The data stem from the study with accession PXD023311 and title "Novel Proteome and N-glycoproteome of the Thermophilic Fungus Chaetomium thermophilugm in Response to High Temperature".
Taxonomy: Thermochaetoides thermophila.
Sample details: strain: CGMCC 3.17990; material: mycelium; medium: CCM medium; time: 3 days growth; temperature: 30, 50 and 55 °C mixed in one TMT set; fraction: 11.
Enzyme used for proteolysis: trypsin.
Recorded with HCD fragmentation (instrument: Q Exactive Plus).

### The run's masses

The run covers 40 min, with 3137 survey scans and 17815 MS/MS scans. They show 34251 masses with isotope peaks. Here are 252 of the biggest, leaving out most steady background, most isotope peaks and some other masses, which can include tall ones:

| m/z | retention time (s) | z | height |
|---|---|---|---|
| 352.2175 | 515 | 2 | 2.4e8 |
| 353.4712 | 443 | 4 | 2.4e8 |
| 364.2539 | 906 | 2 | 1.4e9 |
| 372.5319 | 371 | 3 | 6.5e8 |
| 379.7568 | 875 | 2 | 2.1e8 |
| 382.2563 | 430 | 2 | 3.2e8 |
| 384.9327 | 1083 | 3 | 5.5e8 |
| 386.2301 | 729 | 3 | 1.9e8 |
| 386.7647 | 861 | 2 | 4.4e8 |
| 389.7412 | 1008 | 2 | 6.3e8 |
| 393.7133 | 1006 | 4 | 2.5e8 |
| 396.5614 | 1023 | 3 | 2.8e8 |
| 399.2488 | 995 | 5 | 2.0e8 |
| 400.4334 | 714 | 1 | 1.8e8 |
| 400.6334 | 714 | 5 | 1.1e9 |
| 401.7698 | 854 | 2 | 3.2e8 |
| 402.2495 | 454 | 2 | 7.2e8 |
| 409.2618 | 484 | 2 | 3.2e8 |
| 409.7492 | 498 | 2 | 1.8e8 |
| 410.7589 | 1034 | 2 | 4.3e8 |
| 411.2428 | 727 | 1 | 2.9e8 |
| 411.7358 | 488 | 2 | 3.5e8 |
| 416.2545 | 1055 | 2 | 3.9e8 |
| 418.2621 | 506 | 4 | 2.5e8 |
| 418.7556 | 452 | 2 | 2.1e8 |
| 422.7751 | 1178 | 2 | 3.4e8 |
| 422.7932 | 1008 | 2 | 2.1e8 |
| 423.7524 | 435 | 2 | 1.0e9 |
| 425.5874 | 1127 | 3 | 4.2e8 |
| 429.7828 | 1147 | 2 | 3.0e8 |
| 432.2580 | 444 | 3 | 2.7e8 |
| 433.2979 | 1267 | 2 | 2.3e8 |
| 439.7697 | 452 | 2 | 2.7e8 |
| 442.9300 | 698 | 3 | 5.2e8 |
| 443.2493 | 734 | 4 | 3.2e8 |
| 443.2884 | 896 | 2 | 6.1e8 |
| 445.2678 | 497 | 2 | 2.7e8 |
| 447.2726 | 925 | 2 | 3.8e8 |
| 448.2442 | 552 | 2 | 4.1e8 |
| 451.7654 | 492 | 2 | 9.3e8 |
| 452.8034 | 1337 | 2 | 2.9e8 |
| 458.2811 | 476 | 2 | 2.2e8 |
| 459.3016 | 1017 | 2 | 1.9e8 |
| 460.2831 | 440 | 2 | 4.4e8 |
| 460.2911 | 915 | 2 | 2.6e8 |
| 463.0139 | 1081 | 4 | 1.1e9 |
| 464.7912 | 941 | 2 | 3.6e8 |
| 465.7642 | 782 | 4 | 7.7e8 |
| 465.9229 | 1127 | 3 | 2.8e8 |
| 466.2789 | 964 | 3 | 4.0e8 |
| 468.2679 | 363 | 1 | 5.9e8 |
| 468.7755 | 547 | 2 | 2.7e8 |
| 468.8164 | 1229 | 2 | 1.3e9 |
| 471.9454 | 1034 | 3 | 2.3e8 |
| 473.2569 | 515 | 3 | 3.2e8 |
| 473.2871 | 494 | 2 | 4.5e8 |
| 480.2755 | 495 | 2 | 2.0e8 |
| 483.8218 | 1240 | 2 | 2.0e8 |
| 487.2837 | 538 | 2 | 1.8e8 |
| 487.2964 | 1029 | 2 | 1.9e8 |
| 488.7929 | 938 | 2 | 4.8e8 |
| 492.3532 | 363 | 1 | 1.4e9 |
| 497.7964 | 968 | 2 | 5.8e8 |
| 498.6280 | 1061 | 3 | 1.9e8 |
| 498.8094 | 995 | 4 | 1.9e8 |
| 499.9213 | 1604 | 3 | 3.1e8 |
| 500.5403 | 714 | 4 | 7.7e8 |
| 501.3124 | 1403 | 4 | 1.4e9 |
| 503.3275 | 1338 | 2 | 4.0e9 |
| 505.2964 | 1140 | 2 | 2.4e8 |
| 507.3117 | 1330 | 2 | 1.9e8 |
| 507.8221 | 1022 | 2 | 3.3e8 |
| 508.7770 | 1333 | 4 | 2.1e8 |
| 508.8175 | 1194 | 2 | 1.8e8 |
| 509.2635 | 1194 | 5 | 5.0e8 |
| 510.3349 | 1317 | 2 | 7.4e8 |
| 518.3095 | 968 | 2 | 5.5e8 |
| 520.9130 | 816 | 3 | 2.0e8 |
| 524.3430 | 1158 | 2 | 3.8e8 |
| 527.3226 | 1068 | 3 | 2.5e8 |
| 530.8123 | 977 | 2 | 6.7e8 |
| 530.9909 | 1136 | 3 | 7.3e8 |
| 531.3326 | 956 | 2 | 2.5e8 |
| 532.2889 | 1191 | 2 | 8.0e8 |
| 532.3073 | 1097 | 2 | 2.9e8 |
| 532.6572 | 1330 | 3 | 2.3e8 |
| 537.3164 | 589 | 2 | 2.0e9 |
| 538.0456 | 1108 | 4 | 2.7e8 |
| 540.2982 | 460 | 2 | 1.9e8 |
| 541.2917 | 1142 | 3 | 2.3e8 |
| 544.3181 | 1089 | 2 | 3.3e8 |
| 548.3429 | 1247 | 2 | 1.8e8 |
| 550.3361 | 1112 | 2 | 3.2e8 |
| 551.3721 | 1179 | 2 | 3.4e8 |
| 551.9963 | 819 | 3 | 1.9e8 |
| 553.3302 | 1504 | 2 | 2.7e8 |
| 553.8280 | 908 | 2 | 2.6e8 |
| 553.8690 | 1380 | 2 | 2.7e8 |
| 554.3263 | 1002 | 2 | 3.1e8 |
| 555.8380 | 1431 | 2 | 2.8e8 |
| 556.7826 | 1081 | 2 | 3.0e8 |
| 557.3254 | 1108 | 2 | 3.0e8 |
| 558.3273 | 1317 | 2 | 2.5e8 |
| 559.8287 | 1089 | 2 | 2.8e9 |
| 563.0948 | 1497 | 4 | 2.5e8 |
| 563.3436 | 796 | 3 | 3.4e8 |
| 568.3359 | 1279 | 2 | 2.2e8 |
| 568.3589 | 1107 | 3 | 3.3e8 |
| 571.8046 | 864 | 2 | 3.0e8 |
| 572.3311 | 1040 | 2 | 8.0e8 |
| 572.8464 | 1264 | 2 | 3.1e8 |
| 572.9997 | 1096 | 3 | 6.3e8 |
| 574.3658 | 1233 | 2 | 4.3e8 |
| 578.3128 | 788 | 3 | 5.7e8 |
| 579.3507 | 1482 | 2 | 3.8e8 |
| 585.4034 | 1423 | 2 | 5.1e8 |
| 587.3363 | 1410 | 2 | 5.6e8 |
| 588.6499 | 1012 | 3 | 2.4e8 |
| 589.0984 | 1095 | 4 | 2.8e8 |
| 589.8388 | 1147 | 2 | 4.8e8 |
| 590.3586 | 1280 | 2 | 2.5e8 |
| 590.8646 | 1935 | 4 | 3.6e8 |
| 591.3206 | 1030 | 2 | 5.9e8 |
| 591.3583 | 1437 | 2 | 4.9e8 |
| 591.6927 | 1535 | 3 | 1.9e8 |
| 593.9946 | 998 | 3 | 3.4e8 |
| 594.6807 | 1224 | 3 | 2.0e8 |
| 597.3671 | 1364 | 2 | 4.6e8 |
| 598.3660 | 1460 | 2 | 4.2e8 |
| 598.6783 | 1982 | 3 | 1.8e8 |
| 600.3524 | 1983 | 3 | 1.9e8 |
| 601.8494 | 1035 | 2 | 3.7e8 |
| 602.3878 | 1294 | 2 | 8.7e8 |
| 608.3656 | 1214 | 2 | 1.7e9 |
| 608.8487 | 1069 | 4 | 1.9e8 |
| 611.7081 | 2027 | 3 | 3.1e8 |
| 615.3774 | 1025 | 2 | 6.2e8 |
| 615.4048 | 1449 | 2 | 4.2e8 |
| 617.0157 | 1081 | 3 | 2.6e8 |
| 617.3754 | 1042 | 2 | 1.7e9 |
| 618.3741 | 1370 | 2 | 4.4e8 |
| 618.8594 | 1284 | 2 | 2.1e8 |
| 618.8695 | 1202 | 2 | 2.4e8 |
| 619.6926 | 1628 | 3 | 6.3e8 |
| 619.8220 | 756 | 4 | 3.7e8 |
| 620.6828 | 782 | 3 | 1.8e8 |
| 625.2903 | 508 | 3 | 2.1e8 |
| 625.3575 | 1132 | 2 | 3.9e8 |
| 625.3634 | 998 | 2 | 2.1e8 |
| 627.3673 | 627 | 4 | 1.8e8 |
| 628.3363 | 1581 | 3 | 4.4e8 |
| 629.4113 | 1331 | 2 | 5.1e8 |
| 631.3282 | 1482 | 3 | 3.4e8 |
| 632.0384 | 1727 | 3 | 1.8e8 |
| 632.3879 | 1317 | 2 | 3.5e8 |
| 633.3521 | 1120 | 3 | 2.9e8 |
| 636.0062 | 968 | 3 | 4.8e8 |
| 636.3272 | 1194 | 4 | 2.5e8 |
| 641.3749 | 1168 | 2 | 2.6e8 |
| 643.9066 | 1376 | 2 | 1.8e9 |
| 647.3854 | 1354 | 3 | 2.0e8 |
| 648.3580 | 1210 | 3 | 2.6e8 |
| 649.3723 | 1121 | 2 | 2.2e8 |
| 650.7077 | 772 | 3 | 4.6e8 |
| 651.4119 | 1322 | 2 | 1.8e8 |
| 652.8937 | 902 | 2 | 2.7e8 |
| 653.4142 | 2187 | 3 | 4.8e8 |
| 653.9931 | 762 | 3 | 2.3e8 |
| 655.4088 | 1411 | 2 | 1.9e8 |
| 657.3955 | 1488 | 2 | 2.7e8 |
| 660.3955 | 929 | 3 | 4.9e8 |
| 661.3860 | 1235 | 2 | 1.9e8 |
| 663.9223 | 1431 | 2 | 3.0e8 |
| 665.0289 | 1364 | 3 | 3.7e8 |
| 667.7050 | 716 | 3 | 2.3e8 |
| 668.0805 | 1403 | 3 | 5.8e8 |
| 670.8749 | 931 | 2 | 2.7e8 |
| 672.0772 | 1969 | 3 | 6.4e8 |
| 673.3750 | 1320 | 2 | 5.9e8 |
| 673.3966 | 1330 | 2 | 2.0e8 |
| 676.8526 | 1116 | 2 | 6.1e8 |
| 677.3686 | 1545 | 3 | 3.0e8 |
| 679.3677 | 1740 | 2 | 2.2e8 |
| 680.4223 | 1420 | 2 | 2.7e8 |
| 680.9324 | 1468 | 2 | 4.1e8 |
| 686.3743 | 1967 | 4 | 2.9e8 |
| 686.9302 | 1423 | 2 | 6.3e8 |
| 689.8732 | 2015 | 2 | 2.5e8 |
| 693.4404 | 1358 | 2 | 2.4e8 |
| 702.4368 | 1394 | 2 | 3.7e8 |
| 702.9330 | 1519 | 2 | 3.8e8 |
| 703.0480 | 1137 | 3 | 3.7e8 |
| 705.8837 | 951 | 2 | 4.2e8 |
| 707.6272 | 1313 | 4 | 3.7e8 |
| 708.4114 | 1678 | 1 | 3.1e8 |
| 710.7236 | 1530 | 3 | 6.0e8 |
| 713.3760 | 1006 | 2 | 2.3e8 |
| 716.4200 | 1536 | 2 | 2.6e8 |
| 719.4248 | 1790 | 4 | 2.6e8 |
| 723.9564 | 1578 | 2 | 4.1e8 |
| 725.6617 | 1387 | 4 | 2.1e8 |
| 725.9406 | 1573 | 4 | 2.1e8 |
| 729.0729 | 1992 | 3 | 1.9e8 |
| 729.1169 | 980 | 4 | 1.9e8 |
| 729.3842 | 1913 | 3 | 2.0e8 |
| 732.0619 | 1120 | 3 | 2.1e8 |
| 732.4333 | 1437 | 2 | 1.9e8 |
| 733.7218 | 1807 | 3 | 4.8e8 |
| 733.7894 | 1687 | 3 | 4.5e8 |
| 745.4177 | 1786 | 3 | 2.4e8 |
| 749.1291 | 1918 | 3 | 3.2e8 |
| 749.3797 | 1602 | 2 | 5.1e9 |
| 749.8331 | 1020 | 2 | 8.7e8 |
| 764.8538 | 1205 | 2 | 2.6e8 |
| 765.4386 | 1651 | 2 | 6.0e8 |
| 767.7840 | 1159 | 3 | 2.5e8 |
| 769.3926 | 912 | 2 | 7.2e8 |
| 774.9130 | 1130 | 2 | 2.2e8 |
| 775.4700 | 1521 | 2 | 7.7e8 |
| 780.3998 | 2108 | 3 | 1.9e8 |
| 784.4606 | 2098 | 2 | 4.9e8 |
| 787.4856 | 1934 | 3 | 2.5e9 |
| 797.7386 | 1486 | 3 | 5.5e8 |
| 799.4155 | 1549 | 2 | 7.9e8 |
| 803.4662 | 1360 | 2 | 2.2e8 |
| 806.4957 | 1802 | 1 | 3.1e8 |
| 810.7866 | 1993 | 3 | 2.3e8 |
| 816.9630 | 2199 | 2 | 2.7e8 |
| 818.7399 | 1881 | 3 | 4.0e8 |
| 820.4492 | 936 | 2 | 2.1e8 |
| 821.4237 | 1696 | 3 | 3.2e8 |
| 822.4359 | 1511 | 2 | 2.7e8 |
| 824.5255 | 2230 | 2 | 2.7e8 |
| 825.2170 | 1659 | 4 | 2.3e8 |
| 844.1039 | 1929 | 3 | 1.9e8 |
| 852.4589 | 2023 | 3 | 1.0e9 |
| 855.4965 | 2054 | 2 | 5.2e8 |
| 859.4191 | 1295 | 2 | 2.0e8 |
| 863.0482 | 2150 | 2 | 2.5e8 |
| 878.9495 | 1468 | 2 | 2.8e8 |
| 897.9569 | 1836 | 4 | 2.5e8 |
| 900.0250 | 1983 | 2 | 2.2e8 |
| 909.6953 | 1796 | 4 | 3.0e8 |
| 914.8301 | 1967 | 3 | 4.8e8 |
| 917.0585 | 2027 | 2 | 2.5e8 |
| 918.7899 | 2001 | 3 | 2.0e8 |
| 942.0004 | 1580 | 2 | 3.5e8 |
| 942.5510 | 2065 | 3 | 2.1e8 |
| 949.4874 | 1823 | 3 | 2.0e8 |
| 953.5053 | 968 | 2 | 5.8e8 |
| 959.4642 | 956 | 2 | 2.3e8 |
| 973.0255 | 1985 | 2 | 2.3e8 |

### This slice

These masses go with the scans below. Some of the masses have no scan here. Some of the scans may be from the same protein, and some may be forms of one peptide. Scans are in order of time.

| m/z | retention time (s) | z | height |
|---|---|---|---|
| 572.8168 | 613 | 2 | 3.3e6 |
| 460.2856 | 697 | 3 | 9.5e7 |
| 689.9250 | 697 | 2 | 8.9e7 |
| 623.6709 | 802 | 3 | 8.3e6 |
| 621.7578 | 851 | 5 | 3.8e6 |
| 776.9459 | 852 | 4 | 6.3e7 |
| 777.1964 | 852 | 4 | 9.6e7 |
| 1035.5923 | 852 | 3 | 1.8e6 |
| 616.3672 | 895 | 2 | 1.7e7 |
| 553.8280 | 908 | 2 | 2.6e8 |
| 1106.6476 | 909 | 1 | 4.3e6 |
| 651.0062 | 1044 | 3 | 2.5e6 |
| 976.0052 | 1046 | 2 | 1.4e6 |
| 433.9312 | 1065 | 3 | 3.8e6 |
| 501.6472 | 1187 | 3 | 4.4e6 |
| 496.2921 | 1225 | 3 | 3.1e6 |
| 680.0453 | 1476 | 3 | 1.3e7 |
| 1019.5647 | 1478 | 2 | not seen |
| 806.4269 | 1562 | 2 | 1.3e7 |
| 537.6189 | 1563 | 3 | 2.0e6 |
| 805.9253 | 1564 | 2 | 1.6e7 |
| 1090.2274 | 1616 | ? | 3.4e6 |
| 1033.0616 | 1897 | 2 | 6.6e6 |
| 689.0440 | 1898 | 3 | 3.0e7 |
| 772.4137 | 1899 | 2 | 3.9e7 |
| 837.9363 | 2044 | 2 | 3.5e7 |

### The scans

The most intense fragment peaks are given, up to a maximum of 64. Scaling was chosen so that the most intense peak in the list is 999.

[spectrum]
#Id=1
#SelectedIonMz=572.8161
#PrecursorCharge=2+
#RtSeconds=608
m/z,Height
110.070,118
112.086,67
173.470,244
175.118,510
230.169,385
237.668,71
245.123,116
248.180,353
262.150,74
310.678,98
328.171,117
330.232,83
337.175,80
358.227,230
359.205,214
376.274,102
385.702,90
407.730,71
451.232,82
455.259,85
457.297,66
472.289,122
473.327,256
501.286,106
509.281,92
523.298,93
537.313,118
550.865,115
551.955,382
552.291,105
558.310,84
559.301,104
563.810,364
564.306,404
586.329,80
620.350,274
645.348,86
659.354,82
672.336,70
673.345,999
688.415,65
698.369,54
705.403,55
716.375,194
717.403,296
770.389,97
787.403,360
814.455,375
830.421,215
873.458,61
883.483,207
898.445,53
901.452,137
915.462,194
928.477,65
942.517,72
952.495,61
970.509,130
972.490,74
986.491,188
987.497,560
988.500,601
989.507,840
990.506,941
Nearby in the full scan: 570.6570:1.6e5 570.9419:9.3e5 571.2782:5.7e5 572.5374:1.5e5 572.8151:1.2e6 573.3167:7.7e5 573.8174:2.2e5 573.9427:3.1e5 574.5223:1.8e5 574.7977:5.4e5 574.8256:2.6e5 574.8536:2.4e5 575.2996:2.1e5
Assigned peaks: b4 at 673.345; y1 at 175.118; p-NH3²⁺ at 564.306; cleaved tag at 230.169; p-H2O²⁺ at 563.810; y7 at 787.403; b1 at 358.227; b6 at 883.483; b7 at 970.509; y4 at 472.289; y2-NH3 at 245.123; b3 at 559.301; b5 at 770.389; a4 at 645.348; y4-NH3 at 455.259; a1 at 330.232; y5 at 586.329; y2 at 262.150; a7 at 942.517; Imm-R-NH3 at 112.086; b7-H2O at 952.495
Interpretation: [TMT6plex]-QNSNPLSR
Match confidence: almost certain
From: Putative cell fusion protein (CTHT_0014600, G0S1S1, Chaetomium thermophilum)
Probable co-eluting peptide: [TMT6plex]-EAAASGNAPPPGPPPR [z=3] - b3 at 501.286; y5 at 523.298; y6 at 620.350; b5 at 659.354; b6 at 716.375; y7 at 717.403; y8 at 814.455; b7 at 830.421; b8 at 901.452

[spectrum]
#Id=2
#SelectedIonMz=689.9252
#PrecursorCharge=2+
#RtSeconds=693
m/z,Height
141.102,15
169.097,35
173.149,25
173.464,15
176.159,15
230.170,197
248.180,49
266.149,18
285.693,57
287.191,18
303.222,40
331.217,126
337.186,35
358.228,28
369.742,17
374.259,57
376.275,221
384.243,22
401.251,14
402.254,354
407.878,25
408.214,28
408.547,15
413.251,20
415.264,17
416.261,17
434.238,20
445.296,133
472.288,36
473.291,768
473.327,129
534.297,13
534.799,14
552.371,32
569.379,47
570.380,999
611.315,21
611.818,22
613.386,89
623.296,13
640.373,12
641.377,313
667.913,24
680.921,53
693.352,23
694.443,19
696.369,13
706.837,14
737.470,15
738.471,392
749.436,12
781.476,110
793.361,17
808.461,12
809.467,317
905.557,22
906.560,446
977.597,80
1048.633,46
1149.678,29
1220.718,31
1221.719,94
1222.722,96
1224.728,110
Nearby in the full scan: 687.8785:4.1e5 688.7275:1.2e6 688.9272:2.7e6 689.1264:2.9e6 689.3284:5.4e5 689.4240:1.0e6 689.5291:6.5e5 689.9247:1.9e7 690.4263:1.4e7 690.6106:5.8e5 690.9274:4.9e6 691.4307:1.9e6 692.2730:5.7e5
Assigned peaks: y3 at 570.380; b3 at 473.291; y7 at 906.560; y5 at 738.471; b2 at 402.254; b7 at 809.467; b5 at 641.377; y1 at 376.275; cleaved tag at 230.170; a3 at 445.296; y2 at 473.327; b1 at 331.217; a7 at 781.476; a5 at 613.386; y8 at 977.597; a2 at 374.259; p-H2O²⁺ at 680.921; y9 at 1048.633; a1 at 303.222; int. AP at 169.097; int. APAP at 337.186; y3-H2O at 552.371; b2-H2O at 384.243; int. PAPAP at 434.238; int. PAP at 266.149; y5²⁺ at 369.742; int. AP-CO at 141.102
Interpretation: [TMT6plex]-TAAPAPAPPK[TMT6plex]
Match confidence: almost certain
From: dihydrolipoyllysine-residue succinyltransferase (CTHT_0048180, G0SAX9, Chaetomium thermophilum)

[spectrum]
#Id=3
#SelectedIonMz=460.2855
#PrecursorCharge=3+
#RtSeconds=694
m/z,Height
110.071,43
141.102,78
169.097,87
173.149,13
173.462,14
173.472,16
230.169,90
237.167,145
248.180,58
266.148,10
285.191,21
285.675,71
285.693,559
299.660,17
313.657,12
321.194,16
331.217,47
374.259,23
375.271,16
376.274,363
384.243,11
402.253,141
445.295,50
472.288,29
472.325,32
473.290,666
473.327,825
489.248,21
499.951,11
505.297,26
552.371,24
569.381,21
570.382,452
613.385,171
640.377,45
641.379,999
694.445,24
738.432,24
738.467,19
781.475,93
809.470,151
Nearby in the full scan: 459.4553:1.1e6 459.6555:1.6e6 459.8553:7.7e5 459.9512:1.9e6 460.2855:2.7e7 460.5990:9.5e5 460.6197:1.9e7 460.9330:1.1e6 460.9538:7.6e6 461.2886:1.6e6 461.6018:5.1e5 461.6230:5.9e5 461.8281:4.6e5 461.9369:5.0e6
Same neutral mass as scan 2, at another charge and at about the same time. Shared peaks include that scan's b2, b3, b5, b7, y1, y2, y3 and y5.
Assigned peaks: b5 at 641.379; y2 at 473.327; b3 at 473.290; y3²⁺ at 285.693; y3 at 570.382; y1 at 376.274; a5 at 613.385; b7 at 809.470; y2²⁺ at 237.167; b2 at 402.253; a7 at 781.475; cleaved tag at 230.169; int. AP at 169.097; int. AP-CO at 141.102; a3 at 445.295; b1 at 331.217; y3-H2O at 552.371; b6 at 738.432; a2 at 374.259; y5 at 738.467; b2-H2O at 384.243; int. PAP at 266.148
Interpretation: [TMT6plex]-TAAPAPAPPK[TMT6plex]
Match confidence: almost certain
From: dihydrolipoyllysine-residue succinyltransferase (CTHT_0048180, G0SAX9, Chaetomium thermophilum)

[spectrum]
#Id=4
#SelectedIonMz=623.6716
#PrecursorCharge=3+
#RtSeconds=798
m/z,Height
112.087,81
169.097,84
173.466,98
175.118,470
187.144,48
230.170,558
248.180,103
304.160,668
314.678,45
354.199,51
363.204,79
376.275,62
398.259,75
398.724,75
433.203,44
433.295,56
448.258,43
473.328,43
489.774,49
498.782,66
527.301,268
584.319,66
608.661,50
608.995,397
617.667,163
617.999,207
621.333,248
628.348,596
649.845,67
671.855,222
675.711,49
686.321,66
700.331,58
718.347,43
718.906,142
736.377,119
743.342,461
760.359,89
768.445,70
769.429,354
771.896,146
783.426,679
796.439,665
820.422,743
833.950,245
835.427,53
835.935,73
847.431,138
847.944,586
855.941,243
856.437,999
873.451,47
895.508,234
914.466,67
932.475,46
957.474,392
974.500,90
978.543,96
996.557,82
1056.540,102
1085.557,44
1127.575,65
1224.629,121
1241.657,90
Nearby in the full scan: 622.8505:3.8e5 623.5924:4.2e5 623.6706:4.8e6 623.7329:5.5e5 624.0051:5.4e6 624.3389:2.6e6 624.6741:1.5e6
Assigned peaks: b13²⁺ at 783.426; y2 at 304.160; b6 at 796.439; b4 at 628.348; b14²⁺ at 847.944; cleaved tag at 230.170; y1 at 175.118; y6-NH3 at 743.342; y8-NH3 at 957.474; b3 at 527.301; y11²⁺ at 621.333; b7 at 895.508; y12²⁺ at 671.855; p-NH3³⁺ at 617.999; p-H2O³⁺ at 617.667; y14²⁺ at 771.896; b12²⁺ at 718.906; y11-NH3 at 1224.629; y13²⁺ at 736.377; y9-NH3 at 1056.540; b8-H2O at 978.543; y8 at 974.500; y11 at 1241.657; int. PA at 169.097; b8 at 996.557; Imm-R-NH3 at 112.087; b2 at 398.259; a6 at 768.445; y5-NH3 at 686.321; y10-NH3 at 1127.575; y7 at 873.451; y3 at 433.203
Interpretation: [TMT6plex]-PAETPAVTLGNREER
Match confidence: almost certain
From: dihydrolipoyllysine-residue succinyltransferase (CTHT_0048180, G0SAX9, Chaetomium thermophilum)

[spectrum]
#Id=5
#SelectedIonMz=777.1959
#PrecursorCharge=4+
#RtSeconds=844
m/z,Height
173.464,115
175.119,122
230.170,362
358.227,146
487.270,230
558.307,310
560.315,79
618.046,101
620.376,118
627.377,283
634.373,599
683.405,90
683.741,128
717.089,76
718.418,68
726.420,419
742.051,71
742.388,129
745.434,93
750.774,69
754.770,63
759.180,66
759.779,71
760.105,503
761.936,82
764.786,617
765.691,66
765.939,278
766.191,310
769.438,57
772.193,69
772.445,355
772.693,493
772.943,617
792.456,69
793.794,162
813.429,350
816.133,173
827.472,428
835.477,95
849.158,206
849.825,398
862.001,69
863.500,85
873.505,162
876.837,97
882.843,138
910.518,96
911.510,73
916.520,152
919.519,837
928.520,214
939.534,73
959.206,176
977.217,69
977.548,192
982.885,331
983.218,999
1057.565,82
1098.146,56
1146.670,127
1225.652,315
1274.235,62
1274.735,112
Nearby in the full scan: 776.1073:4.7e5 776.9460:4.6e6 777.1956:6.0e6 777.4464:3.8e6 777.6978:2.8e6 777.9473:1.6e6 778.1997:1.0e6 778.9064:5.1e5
Assigned peaks: y16²⁺ at 919.519; y18³⁺ at 764.786; p-NH3⁴⁺ 13C at 772.943; b8²⁺ at 634.373; b16³⁺ at 760.105; p-NH3⁴⁺ at 772.693; y8 at 827.472; b15³⁺ at 726.420; y21³⁺ at 849.825; cleaved tag at 230.170; p-H2O⁴⁺ at 772.445; b6 at 813.429; y12 at 1225.652; b3 at 558.307; b12³⁺ at 627.377; b2 at 487.270; y9 at 928.520; b19³⁺ at 849.158; b23³⁺ at 977.548; b18³⁺ at 816.133; y19³⁺ at 793.794; y22³⁺ at 873.505; y23³⁺ at 916.520; b1 at 358.227; b20³⁺ at 882.843; b14³⁺ 13C at 683.741; y18²⁺ at 1146.670; y1 at 175.119; y21²⁺ 13C at 1274.735; y9-H2O at 910.518; y14²⁺ at 835.477; b14³⁺ at 683.405; b11²⁺ at 761.936; y10 at 1057.565; y5 at 560.315; b22³⁺ at 939.534; b17³⁺ at 792.456; b10²⁺ at 718.418; y21²⁺ at 1274.235; y17²⁺ at 1098.146
Interpretation: [TMT6plex]-QEAPASPK[TMT6plex]PASK[TMT6plex]PAETPAVTLGNR with an M+1 precursor
Match confidence: almost certain
From: dihydrolipoyllysine-residue succinyltransferase (CTHT_0048180, G0SAX9, Chaetomium thermophilum)

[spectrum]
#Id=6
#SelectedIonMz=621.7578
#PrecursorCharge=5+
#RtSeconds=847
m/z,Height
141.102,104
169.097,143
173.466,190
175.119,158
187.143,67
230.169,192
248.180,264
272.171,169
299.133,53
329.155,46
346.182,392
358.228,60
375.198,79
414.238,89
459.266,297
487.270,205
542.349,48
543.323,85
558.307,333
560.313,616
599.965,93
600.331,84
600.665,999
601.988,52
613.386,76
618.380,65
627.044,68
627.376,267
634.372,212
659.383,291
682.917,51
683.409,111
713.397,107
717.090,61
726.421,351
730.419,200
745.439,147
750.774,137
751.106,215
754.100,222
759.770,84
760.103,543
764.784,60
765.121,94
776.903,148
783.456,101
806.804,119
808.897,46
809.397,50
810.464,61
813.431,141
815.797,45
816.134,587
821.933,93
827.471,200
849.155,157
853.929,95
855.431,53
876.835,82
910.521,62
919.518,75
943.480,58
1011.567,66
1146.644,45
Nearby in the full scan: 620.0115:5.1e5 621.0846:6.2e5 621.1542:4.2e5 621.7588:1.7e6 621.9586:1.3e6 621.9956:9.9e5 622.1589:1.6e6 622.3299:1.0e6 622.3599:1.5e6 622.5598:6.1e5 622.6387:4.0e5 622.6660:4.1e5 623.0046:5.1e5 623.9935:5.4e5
Assigned peaks: y5 at 560.313; b18³⁺ at 816.134; b16³⁺ at 760.103; y3 at 346.182; b15³⁺ at 726.421; b3 at 558.307; y4 at 459.266; y6 at 659.383; b12³⁺ at 627.376; b8²⁺ at 634.372; b2 at 487.270; y8 at 827.471; y7 at 730.419; cleaved tag at 230.169; y1 at 175.119; b19³⁺ at 849.155; int. AP at 169.097; b6 at 813.431; b14³⁺ at 683.409; y7-NH3 at 713.397; int. AP-CO at 141.102; y18³⁺ 13C at 765.121; y8²⁺ at 414.238; int. ASPK[TMT6plex] at 613.386; y16²⁺ at 919.518; b1 at 358.228; y18³⁺ at 764.784; int. SPK[TMT6plex] at 542.349; y3-NH3 at 329.155
Interpretation: [TMT6plex]-QEAPASPK[TMT6plex]PASK[TMT6plex]PAETPAVTLGNR
Match confidence: almost certain
From: dihydrolipoyllysine-residue succinyltransferase (CTHT_0048180, G0SAX9, Chaetomium thermophilum)

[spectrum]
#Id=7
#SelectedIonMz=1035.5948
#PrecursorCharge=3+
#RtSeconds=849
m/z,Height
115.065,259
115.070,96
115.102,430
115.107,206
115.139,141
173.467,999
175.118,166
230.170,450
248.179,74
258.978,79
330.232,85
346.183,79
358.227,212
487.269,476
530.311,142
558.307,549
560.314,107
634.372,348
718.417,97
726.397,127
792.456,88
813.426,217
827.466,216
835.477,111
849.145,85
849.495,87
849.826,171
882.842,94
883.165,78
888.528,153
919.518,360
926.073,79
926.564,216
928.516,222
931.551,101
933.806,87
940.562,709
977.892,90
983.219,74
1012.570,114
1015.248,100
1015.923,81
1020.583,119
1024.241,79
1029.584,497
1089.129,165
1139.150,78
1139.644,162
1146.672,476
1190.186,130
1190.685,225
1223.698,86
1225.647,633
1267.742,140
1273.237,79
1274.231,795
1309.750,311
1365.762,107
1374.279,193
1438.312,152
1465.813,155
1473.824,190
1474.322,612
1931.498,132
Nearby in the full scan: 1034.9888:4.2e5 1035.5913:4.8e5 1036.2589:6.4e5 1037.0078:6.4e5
The same neutral mass as scan 6, in a different charge state and at about the same time. Recurring here: that scan's b3, b6, b8²⁺, y1, y3, y5, y8 and y16²⁺.
Assigned peaks: y21²⁺ at 1274.231; b12²⁺ at 940.562; y12 at 1225.647; b3 at 558.307; p-H2O³⁺ at 1029.584; b2 at 487.269; y18²⁺ at 1146.672; cleaved tag at 230.170; y16²⁺ at 919.518; b8²⁺ at 634.372; y22²⁺ at 1309.750; y19²⁺ 13C at 1190.685; y9 at 928.516; b6 at 813.426; y8 at 827.466; b1 at 358.227; y23²⁺ at 1374.279; y21³⁺ at 849.826; y1 at 175.118; b15²⁺ at 1089.129; b16²⁺ at 1139.644; b23²⁺ at 1465.813; a3 at 530.311; b8 at 1267.742; y19²⁺ at 1190.186; b5 at 726.397; y14²⁺ at 835.477; y5 at 560.314; y23-NH3²⁺ at 1365.762; b12-H2O²⁺ at 931.551; b10²⁺ at 718.417; b18²⁺ at 1223.698; a1 at 330.232; y3 at 346.183; b19²⁺ at 1273.237
Interpretation: [TMT6plex]-QEAPASPK[TMT6plex]PASK[TMT6plex]PAETPAVTLGNR
Match confidence: almost certain
From: dihydrolipoyllysine-residue succinyltransferase (CTHT_0048180, G0SAX9, Chaetomium thermophilum)

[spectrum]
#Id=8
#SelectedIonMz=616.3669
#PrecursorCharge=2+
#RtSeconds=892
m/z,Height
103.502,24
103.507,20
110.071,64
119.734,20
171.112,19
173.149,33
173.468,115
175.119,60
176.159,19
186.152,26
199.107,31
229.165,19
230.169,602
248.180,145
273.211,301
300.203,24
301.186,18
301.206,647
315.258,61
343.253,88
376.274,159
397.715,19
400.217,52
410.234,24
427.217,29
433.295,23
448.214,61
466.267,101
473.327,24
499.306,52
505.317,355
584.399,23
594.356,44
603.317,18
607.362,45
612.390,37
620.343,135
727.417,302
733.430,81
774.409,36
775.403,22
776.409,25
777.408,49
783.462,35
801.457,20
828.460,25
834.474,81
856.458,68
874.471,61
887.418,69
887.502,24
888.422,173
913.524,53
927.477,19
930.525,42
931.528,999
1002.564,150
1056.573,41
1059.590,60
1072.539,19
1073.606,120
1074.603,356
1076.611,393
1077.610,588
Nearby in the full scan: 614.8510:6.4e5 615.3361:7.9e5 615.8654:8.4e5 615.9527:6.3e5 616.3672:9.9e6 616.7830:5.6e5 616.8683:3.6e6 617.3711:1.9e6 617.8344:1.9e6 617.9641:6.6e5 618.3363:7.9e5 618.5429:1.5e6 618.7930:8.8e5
Assigned peaks: y6 at 931.528; b1 at 301.206; cleaved tag at 230.169; y2 at 505.317; b5 at 727.417; a1 at 273.211; y1 at 376.274; y3 at 620.343; y6²⁺ at 466.267; y4 at 733.430; y5 at 834.474; b6 at 856.458; y6-H2O at 913.524; b3 at 499.306; p-H2O²⁺ at 607.362; b4 at 612.390; int. PT at 199.107; int. PTLD at 427.217; a6 at 828.460; a4 at 584.399; int. PT-CO at 171.112; y3-NH3 at 603.317
Interpretation: [TMT6plex]-APTLDEK[TMT6plex]
Match confidence: almost certain
From: Signal recognition particle 54 kDa protein (CTHT_0050420, G0SD15, Chaetomium thermophilum)

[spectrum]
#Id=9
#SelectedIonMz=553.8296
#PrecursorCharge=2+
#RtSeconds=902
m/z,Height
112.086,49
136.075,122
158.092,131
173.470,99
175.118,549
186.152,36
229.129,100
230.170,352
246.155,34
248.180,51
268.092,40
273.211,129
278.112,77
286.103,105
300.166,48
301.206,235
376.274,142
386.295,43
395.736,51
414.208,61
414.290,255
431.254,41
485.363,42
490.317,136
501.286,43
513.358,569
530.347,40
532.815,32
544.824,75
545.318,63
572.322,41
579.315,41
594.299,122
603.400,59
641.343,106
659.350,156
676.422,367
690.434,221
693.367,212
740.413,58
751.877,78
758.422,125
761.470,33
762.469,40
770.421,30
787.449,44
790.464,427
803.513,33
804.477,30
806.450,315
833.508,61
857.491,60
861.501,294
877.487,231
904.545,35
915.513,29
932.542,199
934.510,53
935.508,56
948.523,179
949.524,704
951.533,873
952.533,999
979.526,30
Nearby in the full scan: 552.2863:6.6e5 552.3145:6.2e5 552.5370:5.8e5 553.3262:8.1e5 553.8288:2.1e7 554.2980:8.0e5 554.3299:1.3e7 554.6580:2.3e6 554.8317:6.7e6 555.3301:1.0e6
Assigned peaks: b3 at 513.358; y1 at 175.118; b5 at 790.464; b4 at 676.422; cleaved tag at 230.170; y7 at 806.450; b6 at 861.501; b2 at 414.290; b1 at 301.206; y6 at 693.367; b7 at 932.542; y1-NH3 at 158.092; a1 at 273.211; y5 at 594.299; Imm-Y at 136.075; y2-NH3 at 229.129; int. YN at 278.112; p-H2O²⁺ at 544.824; p-NH3²⁺ at 545.318; a6 at 833.508; y4-NH3 at 414.208; Imm-R-NH3 at 112.086; y3-NH3 at 300.166; a2 at 386.295; a3 at 485.363; a5 at 762.469; a7 at 904.545; y2 at 246.155; b7-NH3 at 915.513
Interpretation: [TMT6plex]-ALVYNAAR
Match confidence: almost certain
From: Short/branched chain specific acyl-CoA dehydrogenase, mitochondrial (CTHT_0037110, G0S7P9, Chaetomium thermophilum)

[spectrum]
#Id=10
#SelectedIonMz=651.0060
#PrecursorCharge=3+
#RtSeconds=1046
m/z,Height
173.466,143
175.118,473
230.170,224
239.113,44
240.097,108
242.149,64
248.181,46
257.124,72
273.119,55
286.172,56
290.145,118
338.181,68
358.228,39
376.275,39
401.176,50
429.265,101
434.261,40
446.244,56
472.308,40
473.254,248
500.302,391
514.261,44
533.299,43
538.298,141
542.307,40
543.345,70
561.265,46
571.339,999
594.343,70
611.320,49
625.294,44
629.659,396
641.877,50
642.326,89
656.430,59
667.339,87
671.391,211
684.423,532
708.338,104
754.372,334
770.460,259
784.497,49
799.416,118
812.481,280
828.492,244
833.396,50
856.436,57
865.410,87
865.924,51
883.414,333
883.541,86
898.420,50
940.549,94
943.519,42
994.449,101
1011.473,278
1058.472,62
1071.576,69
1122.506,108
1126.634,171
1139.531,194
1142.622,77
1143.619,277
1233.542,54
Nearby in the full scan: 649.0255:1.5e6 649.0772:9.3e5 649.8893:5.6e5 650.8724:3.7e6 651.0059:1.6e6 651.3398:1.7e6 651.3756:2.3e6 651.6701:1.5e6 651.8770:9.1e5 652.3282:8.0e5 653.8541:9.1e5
Assigned peaks: b4 at 571.339; b5 at 684.423; y1 at 175.118; b3 at 500.302; y6 at 754.372; y7 at 883.414; b6 at 812.481; y8 at 1011.473; cleaved tag at 230.170; y9 at 1139.531; y4 at 538.298; y9-NH3 at 1122.506; y8-NH3 at 994.449; b2 at 429.265; y5 at 667.339; y7-H2O at 865.410; int. QQ at 257.124; a4 at 543.345; y2 at 338.181; int. LQ at 242.149; a5 at 656.430; y9-H2O²⁺ at 561.265; y10-H2O²⁺ at 625.294; a3 at 472.308
Interpretation: [TMT6plex]-AQAALQQQESESLYR
Match confidence: almost certain
From: Putative cell fusion protein (CTHT_0014600, G0S1S1, Chaetomium thermophilum)

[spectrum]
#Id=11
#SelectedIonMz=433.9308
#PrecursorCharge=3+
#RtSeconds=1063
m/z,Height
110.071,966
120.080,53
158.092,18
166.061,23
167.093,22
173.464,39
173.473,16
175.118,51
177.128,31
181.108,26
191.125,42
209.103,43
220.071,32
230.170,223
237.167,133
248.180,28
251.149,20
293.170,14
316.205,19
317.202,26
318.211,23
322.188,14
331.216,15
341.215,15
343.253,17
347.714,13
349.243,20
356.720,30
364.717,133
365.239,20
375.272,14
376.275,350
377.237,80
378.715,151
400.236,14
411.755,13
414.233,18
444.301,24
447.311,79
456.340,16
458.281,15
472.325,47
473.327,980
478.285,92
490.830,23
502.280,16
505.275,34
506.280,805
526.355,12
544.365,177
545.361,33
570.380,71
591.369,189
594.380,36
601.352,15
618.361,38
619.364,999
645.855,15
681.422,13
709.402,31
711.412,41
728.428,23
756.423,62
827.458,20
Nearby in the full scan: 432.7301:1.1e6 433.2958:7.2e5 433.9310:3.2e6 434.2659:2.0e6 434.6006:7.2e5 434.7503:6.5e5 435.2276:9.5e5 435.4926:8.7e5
Assigned peaks: b3 at 619.364; y2 at 473.327; Imm-H at 110.071; b2 at 506.280; y1 at 376.275; cleaved tag at 230.170; a3 at 591.369; y3 at 544.365; b4²⁺ at 378.715; y2²⁺ at 237.167; a2 at 478.285; b1 at 377.237; b4 at 756.423; Imm-F at 120.080; int. HA at 209.103; int. HA-CO at 181.108; a4 at 728.428; a1 at 349.243; b5 at 827.458; int. IH at 251.149; b5²⁺ at 414.233; b3-H2O at 601.352; y4²⁺ at 341.215; int. IHA at 322.188; y4 at 681.422; y3-H2O at 526.355
Interpretation: [TMT6plex]-FEIHAPK[TMT6plex]
Match confidence: almost certain
From: alkaline phosphatase (CTHT_0029330, G0S845, Chaetomium thermophilum)

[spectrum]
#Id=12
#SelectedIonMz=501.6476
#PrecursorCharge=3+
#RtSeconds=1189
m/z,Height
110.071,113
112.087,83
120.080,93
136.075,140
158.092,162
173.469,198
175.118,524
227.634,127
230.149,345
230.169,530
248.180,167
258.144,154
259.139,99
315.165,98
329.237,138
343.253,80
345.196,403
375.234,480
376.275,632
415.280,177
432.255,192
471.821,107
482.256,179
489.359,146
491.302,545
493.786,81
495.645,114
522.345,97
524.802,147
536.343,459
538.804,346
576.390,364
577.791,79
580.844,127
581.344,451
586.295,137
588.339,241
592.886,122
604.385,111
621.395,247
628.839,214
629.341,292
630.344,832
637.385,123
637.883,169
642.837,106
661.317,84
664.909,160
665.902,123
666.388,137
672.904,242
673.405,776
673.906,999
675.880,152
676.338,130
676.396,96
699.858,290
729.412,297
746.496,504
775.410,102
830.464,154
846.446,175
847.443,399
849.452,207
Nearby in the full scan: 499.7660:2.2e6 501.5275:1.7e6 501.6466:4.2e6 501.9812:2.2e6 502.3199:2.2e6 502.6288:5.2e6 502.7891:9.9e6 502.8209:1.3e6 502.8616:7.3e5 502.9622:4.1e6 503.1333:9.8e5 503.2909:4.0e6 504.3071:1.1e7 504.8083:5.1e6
Assigned peaks: cleaved tag at 230.169; y1 at 175.118; b5²⁺ at 536.343; b7²⁺ at 621.395; y4 at 432.255; b3²⁺ at 415.280; y1-NH3 at 158.092; b8²⁺ at 664.909; y8²⁺ at 580.844; b6²⁺ at 592.886; p-H2O³⁺ at 495.645; b4²⁺ at 471.821; Imm-R-NH3 at 112.087; b1 at 343.253
Interpretation: [TMT6plex]-LK[TMT6plex]ELELGSR
Match confidence: almost certain
From: Glutamate--tRNA ligase, mitochondrial (CTHT_0026980, G0S6V2, Chaetomium thermophilum)

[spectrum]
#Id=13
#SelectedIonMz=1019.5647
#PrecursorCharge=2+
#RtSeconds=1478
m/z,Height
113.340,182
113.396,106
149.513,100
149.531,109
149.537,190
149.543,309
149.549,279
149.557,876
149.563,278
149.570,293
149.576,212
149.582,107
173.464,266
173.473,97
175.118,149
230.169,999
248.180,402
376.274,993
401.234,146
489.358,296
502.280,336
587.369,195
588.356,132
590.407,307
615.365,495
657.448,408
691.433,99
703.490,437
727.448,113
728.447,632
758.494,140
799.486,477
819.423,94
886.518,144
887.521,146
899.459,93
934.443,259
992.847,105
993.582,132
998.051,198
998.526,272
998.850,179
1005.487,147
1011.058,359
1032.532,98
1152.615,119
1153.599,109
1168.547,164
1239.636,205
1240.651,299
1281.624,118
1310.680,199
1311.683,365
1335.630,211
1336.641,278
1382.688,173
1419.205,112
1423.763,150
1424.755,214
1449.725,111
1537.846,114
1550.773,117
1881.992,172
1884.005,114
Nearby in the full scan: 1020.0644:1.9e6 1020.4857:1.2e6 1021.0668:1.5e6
Assigned peaks: cleaved tag at 230.169; y1 at 376.274; b5 at 728.447; b4 at 615.365; b6 at 799.486; y4 at 703.490; p-NH3²⁺ at 1011.058; b3 at 502.280; y3 at 590.407; y2 at 489.358; b11 13C at 1336.641; y11 13C at 1424.755; b11 at 1335.630; y9 at 1239.636; y10 at 1310.680; a4 at 587.369; y11 at 1423.763; b2 at 401.234; b7 13C at 887.521; b7 at 886.518; y8 at 1152.615
Interpretation: [TMT6plex]-GNTLLASC[Carbamidomethyl]SSDLTIK[TMT6plex]
Match confidence: almost certain
From: Nuclear distribution protein PAC1 (PAC1, G0S3A8, Chaetomium thermophilum)

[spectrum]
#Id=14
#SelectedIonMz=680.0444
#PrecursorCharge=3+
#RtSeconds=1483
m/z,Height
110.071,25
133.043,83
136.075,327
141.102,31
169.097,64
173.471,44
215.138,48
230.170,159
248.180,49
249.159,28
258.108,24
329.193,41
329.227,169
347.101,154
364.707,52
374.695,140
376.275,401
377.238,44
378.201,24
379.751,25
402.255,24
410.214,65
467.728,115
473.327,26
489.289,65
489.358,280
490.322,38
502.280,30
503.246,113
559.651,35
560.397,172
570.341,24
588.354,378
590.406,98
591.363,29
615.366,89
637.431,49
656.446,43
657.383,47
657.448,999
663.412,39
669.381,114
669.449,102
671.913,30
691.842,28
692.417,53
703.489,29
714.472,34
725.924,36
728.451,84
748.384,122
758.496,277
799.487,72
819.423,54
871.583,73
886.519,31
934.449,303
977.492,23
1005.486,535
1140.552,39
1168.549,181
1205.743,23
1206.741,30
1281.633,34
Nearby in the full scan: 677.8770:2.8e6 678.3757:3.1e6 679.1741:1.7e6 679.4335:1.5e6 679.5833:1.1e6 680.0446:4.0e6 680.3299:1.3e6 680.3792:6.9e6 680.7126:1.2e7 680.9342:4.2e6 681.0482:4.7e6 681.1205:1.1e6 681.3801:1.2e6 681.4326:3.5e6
Same neutral mass as scan 13, at another charge and at about the same time. Shared peaks include scan 13's b4, b5, b6, b7, y1, y2, y3 and y4.
Assigned peaks: y1 at 376.275; y2 at 489.358; cleaved tag at 230.170; y3 at 590.406; b4 at 615.366; b5 at 728.451; Imm-C(cam) at 133.043; b6 at 799.487; b7 at 886.519; b3 at 502.280; y4 at 703.489
Interpretation: [TMT6plex]-GNTLLASC[Carbamidomethyl]SSDLTIK[TMT6plex]
Match confidence: almost certain
From: Nuclear distribution protein PAC1 (PAC1, G0S3A8, Chaetomium thermophilum)

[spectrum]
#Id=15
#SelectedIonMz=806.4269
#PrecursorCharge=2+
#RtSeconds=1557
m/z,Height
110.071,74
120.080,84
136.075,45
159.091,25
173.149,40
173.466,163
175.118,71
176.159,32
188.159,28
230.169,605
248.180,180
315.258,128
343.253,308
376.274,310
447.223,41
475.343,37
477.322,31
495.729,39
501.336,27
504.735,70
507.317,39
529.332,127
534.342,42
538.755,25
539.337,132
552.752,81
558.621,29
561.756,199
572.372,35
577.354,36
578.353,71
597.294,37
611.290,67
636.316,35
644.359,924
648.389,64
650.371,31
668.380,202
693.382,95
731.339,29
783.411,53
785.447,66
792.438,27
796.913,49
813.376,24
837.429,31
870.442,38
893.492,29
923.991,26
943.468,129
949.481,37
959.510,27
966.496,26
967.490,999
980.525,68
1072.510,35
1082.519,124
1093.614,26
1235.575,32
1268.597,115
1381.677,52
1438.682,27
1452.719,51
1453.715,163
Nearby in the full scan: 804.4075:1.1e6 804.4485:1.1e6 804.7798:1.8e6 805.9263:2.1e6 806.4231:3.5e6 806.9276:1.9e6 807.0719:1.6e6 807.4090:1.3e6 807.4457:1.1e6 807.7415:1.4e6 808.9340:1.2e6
Assigned peaks: y6 at 967.490; b3 at 644.359; cleaved tag at 230.169; y1 at 376.274; b1 at 343.253; y3 at 668.380; y2 at 539.337; b6 at 943.468; a1 at 315.258; b2 at 529.332; y7 at 1082.519; y8 at 1268.597; y4 at 783.411; p-H2O²⁺ at 796.913; Imm-Y at 136.075; y5 at 870.442; y6-H2O at 949.481; b7 at 1072.510; b8 at 1235.575; y3-H2O at 650.371; a2 at 501.336; Imm-W at 159.091
Interpretation: [TMT6plex]-LWDPSDEYK[TMT6plex] with an M+1 precursor
Match confidence: almost certain
From: Nuclear distribution protein PAC1 (PAC1, G0S3A8, Chaetomium thermophilum)

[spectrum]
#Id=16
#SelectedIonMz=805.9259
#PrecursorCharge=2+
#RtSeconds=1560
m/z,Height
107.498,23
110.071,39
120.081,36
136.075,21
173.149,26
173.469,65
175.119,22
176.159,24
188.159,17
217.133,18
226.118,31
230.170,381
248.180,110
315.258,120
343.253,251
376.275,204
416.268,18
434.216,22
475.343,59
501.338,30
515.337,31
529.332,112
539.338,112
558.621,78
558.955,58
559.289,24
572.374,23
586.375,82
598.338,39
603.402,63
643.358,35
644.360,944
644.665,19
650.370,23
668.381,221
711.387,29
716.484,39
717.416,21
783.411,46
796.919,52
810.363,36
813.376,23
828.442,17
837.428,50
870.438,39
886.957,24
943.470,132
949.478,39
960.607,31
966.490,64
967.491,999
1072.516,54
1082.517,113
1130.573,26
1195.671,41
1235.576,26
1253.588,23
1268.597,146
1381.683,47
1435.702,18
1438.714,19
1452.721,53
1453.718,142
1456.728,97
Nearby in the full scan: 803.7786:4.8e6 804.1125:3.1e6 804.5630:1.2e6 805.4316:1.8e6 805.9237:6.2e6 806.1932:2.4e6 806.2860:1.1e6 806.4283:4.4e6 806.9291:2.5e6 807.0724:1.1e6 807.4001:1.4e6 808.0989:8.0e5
Assigned peaks: y6 at 967.491; b3 at 644.360; cleaved tag at 230.170; b1 at 343.253; y3 at 668.381; y1 at 376.275; y8 at 1268.597; b6 at 943.470; a1 at 315.258; y7 at 1082.517; b2 at 529.332; y2 at 539.338; b7 at 1072.516; p-H2O²⁺ at 796.919; y4 at 783.411; y6-H2O at 949.478; y5 at 870.438; a2 at 501.338; b8 at 1235.576; y3-H2O at 650.370; Imm-Y at 136.075; b5 at 828.442
Interpretation: [TMT6plex]-LWDPSDEYK[TMT6plex]
Match confidence: almost certain
From: Nuclear distribution protein PAC1 (PAC1, G0S3A8, Chaetomium thermophilum)

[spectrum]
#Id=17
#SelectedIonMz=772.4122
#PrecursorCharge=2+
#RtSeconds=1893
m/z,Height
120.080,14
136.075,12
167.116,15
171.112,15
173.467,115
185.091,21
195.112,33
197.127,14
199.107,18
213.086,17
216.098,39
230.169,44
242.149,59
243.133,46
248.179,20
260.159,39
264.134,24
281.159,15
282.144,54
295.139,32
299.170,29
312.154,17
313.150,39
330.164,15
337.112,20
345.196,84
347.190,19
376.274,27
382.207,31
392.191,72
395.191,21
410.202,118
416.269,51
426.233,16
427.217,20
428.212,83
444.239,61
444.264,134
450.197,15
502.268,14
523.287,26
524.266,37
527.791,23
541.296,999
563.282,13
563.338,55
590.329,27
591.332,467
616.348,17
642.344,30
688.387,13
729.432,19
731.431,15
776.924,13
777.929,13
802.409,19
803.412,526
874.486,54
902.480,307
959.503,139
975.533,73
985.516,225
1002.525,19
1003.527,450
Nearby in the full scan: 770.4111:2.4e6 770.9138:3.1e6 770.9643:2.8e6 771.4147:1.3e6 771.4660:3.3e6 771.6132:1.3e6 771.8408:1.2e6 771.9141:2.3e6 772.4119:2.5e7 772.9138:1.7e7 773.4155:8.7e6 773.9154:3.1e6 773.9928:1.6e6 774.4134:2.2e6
Assigned peaks: y5 at 541.296; b5 at 803.412; b3 at 591.332; b7 at 1003.527; b6 at 902.480; b7-H2O at 985.516; b2 at 444.264; int. PPSQ at 410.202; b1 at 345.196; a7 at 975.533; y4 at 444.239; y2-H2O at 242.149; a3 at 563.338; int. PPS at 282.144; a6 at 874.486; a2 at 416.269; y2-NH3 at 243.133; cleaved tag at 230.169; int. PSQ at 313.150; int. SQ at 216.098; y2 at 260.159; y5-NH3 at 524.266; int. PP at 195.112; int. PSQ-H2O at 295.139; y6 at 642.344; y5-H2O at 523.287; int. PPS-H2O at 264.134; int. PS at 185.091; y4-NH3 at 427.217; y3 at 347.190; int. TP at 199.107; int. PDV at 312.154; int. PD at 213.086; y4-H2O at 426.233; int. TP-CO at 171.112; y3-NH3 at 330.164; int. PP-CO at 167.116; Imm-F at 120.080; b4 at 688.387
Interpretation: [TMT6plex]-DVFPDVTPPSQL
Match confidence: almost certain
From: Low molecular weight phosphotyrosine protein phosphatase-like protein (CTHT_0063890, G0SEI7, Chaetomium thermophilum)

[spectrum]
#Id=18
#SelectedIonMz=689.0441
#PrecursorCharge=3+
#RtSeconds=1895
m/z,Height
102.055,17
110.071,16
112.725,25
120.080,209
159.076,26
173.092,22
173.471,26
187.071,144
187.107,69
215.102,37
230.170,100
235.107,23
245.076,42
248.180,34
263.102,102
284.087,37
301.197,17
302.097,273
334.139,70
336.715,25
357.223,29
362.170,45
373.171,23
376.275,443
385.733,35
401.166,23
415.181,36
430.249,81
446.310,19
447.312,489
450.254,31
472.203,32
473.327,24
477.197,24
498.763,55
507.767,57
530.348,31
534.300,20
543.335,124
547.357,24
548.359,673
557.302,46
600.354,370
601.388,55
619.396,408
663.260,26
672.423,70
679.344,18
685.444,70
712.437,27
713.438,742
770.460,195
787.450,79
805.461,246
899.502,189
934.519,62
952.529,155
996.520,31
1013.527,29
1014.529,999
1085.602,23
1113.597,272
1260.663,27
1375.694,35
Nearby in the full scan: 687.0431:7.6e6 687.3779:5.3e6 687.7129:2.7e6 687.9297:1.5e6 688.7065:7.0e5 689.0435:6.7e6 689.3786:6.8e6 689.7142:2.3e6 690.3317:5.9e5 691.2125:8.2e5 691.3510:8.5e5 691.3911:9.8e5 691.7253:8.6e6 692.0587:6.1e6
Assigned peaks: b8 at 1014.529; b5 at 713.438; y3 at 548.359; y2 at 447.312; y1 at 376.275; y4 at 619.396; b4 at 600.354; int. GED at 302.097; b9 at 1113.597; y6 at 805.461; Imm-F at 120.080; b6 at 770.460; b7 at 899.502; y7 at 952.529; int. GE at 187.071; b3 at 543.335; int. FD at 263.102; cleaved tag at 230.170; b2 at 430.249; y6-H2O at 787.450; a5 at 685.444; y5-H2O at 672.423; int. FDA at 334.139; int. DV-CO at 187.107; y7-H2O at 934.519; y4-H2O at 601.388; int. DVF at 362.170; int. ED at 245.076; int. GED-H2O at 284.087; int. DV at 215.102; int. IGED at 415.181; b11 at 1375.694; y3-H2O at 530.348; b8-H2O at 996.520; b10 at 1260.663; int. GE-CO at 159.076; y5-H2O²⁺ at 336.715; int. DVFD at 477.197; int. FD-CO at 235.107; a9 at 1085.602; int. GEDV at 401.166; int. AT at 173.092; y4-H2O²⁺ at 301.197; Imm-E at 102.055
Interpretation: [TMT6plex]-AELGIGEDVFDAATAK[TMT6plex]
Match confidence: almost certain
From: Nuclear distribution protein PAC1 (PAC1, G0S3A8, Chaetomium thermophilum)

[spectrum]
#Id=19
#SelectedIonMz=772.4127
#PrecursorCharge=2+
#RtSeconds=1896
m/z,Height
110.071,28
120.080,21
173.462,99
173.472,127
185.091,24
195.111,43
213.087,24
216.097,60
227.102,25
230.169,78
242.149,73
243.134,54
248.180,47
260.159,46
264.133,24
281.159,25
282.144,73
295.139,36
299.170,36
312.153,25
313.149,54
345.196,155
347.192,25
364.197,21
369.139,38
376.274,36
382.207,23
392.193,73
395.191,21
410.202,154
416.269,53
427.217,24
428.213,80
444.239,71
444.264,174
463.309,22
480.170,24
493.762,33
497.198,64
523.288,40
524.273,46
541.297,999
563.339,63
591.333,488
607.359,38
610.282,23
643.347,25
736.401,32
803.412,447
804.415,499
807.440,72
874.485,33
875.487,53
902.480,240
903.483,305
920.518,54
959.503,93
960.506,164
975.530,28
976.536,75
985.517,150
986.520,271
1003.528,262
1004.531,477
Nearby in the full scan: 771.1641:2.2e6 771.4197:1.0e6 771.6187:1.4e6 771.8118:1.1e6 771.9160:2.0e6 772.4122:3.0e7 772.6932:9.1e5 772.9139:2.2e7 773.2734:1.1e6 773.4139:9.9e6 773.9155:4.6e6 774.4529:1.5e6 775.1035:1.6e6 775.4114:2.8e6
Same precursor as scan 17 and at about the same time. Shared peaks include that scan's b3, b5, b6, b7, y2, y3, y4 and y5.
Assigned peaks: y5 at 541.297; b3 at 591.333; b5 at 803.412; b7 at 1003.528; b6 at 902.480; b2 at 444.264; b1 at 345.196; int. PPSQ at 410.202; b7-H2O at 985.517; cleaved tag at 230.169; y2-H2O at 242.149; int. PPS at 282.144; y4 at 444.239; a3 at 563.339; int. SQ at 216.097; int. PSQ at 313.149; y2-NH3 at 243.134; a2 at 416.269; y2 at 260.159; y5-NH3 at 524.273; int. PP at 195.111; y5-H2O at 523.288; int. PSQ-H2O at 295.139; a6 at 874.485; a7 at 975.530; int. PDV at 312.153; y3 at 347.192; int. PPS-H2O at 264.133; y4-NH3 at 427.217; int. PS at 185.091; int. PD at 213.087; Imm-F at 120.080
Interpretation: [TMT6plex]-DVFPDVTPPSQL
Match confidence: almost certain
From: Low molecular weight phosphotyrosine protein phosphatase-like protein (CTHT_0063890, G0SEI7, Chaetomium thermophilum)

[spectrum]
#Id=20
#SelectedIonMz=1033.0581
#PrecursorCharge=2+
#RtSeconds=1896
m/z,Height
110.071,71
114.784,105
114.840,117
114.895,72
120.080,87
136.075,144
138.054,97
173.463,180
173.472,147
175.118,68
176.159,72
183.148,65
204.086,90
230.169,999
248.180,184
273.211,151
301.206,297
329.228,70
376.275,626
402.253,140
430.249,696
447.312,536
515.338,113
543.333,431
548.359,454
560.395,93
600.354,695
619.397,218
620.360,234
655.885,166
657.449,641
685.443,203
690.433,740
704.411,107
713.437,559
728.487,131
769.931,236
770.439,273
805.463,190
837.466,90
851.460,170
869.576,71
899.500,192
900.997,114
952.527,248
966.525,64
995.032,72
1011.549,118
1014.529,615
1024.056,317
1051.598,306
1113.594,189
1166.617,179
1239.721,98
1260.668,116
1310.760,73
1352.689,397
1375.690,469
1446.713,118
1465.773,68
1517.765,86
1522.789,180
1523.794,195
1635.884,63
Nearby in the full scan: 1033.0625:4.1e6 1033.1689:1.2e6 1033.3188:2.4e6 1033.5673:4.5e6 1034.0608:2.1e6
The same neutral mass as scan 18, at another charge and at about the same time. The peaks in common include that scan's b10, b11, y1, y2, y3, y4, y6 and y7.
Assigned peaks: cleaved tag at 230.169; y5 at 690.433; b2 at 430.249; b4 at 600.354; y1 at 376.275; b8 at 1014.529; b5 at 713.437; y2 at 447.312; b11 at 1375.690; y3 at 548.359; b3 at 543.333; y11 at 1352.689; p-H2O²⁺ at 1024.056; y8 at 1051.598; b1 at 301.206; y7 at 952.527; y4 at 619.397; a5 at 685.443; y13 13C at 1523.794; b7 at 899.500; y6 at 805.463; b9 at 1113.594; y13 at 1522.789; y9 at 1166.617; a1 at 273.211; a2 at 402.253; b10 at 1260.668; a3 at 515.338; Imm-F at 120.080; b13 at 1517.765; y12 at 1465.773; y14 at 1635.884
Interpretation: [TMT6plex]-AELGIGEDVFDAATAK[TMT6plex]
Match confidence: almost certain
From: Nuclear distribution protein PAC1 (PAC1, G0S3A8, Chaetomium thermophilum)

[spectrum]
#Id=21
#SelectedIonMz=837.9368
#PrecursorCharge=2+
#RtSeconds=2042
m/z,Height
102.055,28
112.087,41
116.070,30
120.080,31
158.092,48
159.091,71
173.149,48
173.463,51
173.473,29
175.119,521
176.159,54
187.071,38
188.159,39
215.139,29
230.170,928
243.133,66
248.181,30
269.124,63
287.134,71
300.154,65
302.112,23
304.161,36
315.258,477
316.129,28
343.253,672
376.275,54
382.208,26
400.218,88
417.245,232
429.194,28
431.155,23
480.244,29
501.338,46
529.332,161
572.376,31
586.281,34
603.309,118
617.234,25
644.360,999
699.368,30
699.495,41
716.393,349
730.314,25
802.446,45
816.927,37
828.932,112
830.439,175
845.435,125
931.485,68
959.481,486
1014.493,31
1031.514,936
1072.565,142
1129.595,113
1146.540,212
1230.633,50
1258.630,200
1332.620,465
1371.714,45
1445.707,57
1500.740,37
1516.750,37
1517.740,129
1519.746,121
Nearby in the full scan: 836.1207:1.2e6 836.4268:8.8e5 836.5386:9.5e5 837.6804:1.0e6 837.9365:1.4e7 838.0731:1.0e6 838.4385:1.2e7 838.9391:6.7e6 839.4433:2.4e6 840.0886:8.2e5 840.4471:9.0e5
Assigned peaks: b3 at 644.360; y8 at 1031.514; cleaved tag at 230.170; b1 at 343.253; y1 at 175.119; b5 at 959.481; a1 at 315.258; y10 at 1332.620; y6 at 716.393; y3 at 417.245; y9 at 1146.540; b8 at 1258.630; b4 at 830.439; b2 at 529.332; b6 at 1072.565; y7 at 845.435; y5 at 603.309; b7 at 1129.595; p-H2O²⁺ at 828.932; y3-NH3 at 400.218; y2-NH3 at 287.134; Imm-W at 159.091; a5 at 931.485; int. EL at 243.133; int. ELG at 300.154; a8 at 1230.633; y1-NH3 at 158.092; a2 at 501.338; b9 at 1371.714; a4 at 802.446; Imm-R-NH3 at 112.087; int. GE at 187.071; y2 at 304.161; y5-NH3 at 586.281; y8-NH3 at 1014.493; y6-NH3 at 699.368; int. EL-CO at 215.139; Imm-E at 102.055; int. ELGE at 429.194; int. WE at 316.129; int. WDWE at 617.234; int. DWE at 431.155; int. WD at 302.112
Interpretation: [TMT6plex]-IWDWELGELER
Match confidence: almost certain
From: Nuclear distribution protein PAC1 (PAC1, G0S3A8, Chaetomium thermophilum)

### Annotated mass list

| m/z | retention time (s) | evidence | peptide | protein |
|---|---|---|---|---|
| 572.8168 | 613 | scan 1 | [TMT6plex]-QNSNPLSR | Putative cell fusion protein (G0S1S1) |
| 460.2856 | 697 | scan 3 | [TMT6plex]-TAAPAPAPPK[TMT6plex] | dihydrolipoyllysine-residue succinyltransferase (G0SAX9) |
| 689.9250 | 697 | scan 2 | [TMT6plex]-TAAPAPAPPK[TMT6plex] | dihydrolipoyllysine-residue succinyltransferase (G0SAX9) |
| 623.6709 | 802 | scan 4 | [TMT6plex]-PAETPAVTLGNREER | dihydrolipoyllysine-residue succinyltransferase (G0SAX9) |
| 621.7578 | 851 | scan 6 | [TMT6plex]-QEAPASPK[TMT6plex]PASK[TMT6plex]PAETPAVTLGNR | dihydrolipoyllysine-residue succinyltransferase (G0SAX9) |
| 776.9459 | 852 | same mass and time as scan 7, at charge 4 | [TMT6plex]-QEAPASPK[TMT6plex]PASK[TMT6plex]PAETPAVTLGNR | dihydrolipoyllysine-residue succinyltransferase (G0SAX9) |
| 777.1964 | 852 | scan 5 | [TMT6plex]-QEAPASPK[TMT6plex]PASK[TMT6plex]PAETPAVTLGNR with an M+1 precursor | dihydrolipoyllysine-residue succinyltransferase (G0SAX9) |
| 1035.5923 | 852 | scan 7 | [TMT6plex]-QEAPASPK[TMT6plex]PASK[TMT6plex]PAETPAVTLGNR | dihydrolipoyllysine-residue succinyltransferase (G0SAX9) |
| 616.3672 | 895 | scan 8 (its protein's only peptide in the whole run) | [TMT6plex]-APTLDEK[TMT6plex] | Signal recognition particle 54 kDa protein (G0SD15) (rests on one peptide) |
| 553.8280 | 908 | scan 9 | [TMT6plex]-ALVYNAAR | Short/branched chain specific acyl-CoA dehydrogenase, mitochondrial (G0S7P9) |
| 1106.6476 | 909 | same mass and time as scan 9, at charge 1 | [TMT6plex]-ALVYNAAR | Short/branched chain specific acyl-CoA dehydrogenase, mitochondrial (G0S7P9) |
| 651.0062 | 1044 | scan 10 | [TMT6plex]-AQAALQQQESESLYR | Putative cell fusion protein (G0S1S1) |
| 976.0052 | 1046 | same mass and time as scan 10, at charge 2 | [TMT6plex]-AQAALQQQESESLYR | Putative cell fusion protein (G0S1S1) |
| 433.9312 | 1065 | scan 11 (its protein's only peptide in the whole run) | [TMT6plex]-FEIHAPK[TMT6plex] | alkaline phosphatase (G0S845) (rests on one peptide) |
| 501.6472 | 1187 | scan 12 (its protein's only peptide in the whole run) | [TMT6plex]-LK[TMT6plex]ELELGSR | Glutamate--tRNA ligase, mitochondrial (G0S6V2) (rests on one peptide) |
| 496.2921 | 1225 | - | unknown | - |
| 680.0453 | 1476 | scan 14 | [TMT6plex]-GNTLLASC[Carbamidomethyl]SSDLTIK[TMT6plex] | PAC1 |
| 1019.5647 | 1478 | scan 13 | [TMT6plex]-GNTLLASC[Carbamidomethyl]SSDLTIK[TMT6plex] | PAC1 |
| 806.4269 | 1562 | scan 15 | [TMT6plex]-LWDPSDEYK[TMT6plex] with an M+1 precursor | PAC1 |
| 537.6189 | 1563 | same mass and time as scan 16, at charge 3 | [TMT6plex]-LWDPSDEYK[TMT6plex] | PAC1 |
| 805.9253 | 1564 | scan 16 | [TMT6plex]-LWDPSDEYK[TMT6plex] | PAC1 |
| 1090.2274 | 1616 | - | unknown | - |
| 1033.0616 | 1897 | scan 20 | [TMT6plex]-AELGIGEDVFDAATAK[TMT6plex] | PAC1 |
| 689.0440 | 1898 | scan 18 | [TMT6plex]-AELGIGEDVFDAATAK[TMT6plex] | PAC1 |
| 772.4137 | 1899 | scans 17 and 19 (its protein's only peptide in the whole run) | [TMT6plex]-DVFPDVTPPSQL | Low molecular weight phosphotyrosine protein phosphatase-like protein (G0SEI7) (rests on one peptide) |
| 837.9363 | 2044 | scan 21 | [TMT6plex]-IWDWELGELER | PAC1 |

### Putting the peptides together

- Scans 1 and 10: 2 peptides of Putative cell fusion protein (CTHT_0014600, G0S1S1, Chaetomium thermophilum). These scans cover residues 672-679 and 1182-1196 of its 1512 residues.
- Scans 2, 3, 4, 5, 6 and 7: 3 peptides of dihydrolipoyllysine-residue succinyltransferase (CTHT_0048180, G0SAX9, Chaetomium thermophilum). These scans cover residues 154-190 of its 420 residues.
- Scans 13, 14, 15, 16, 18, 20 and 21: 4 peptides of Nuclear distribution protein PAC1 (PAC1, G0S3A8, Chaetomium thermophilum). These scans cover residues 35-50, 140-150 and 169-192 of its 462 residues.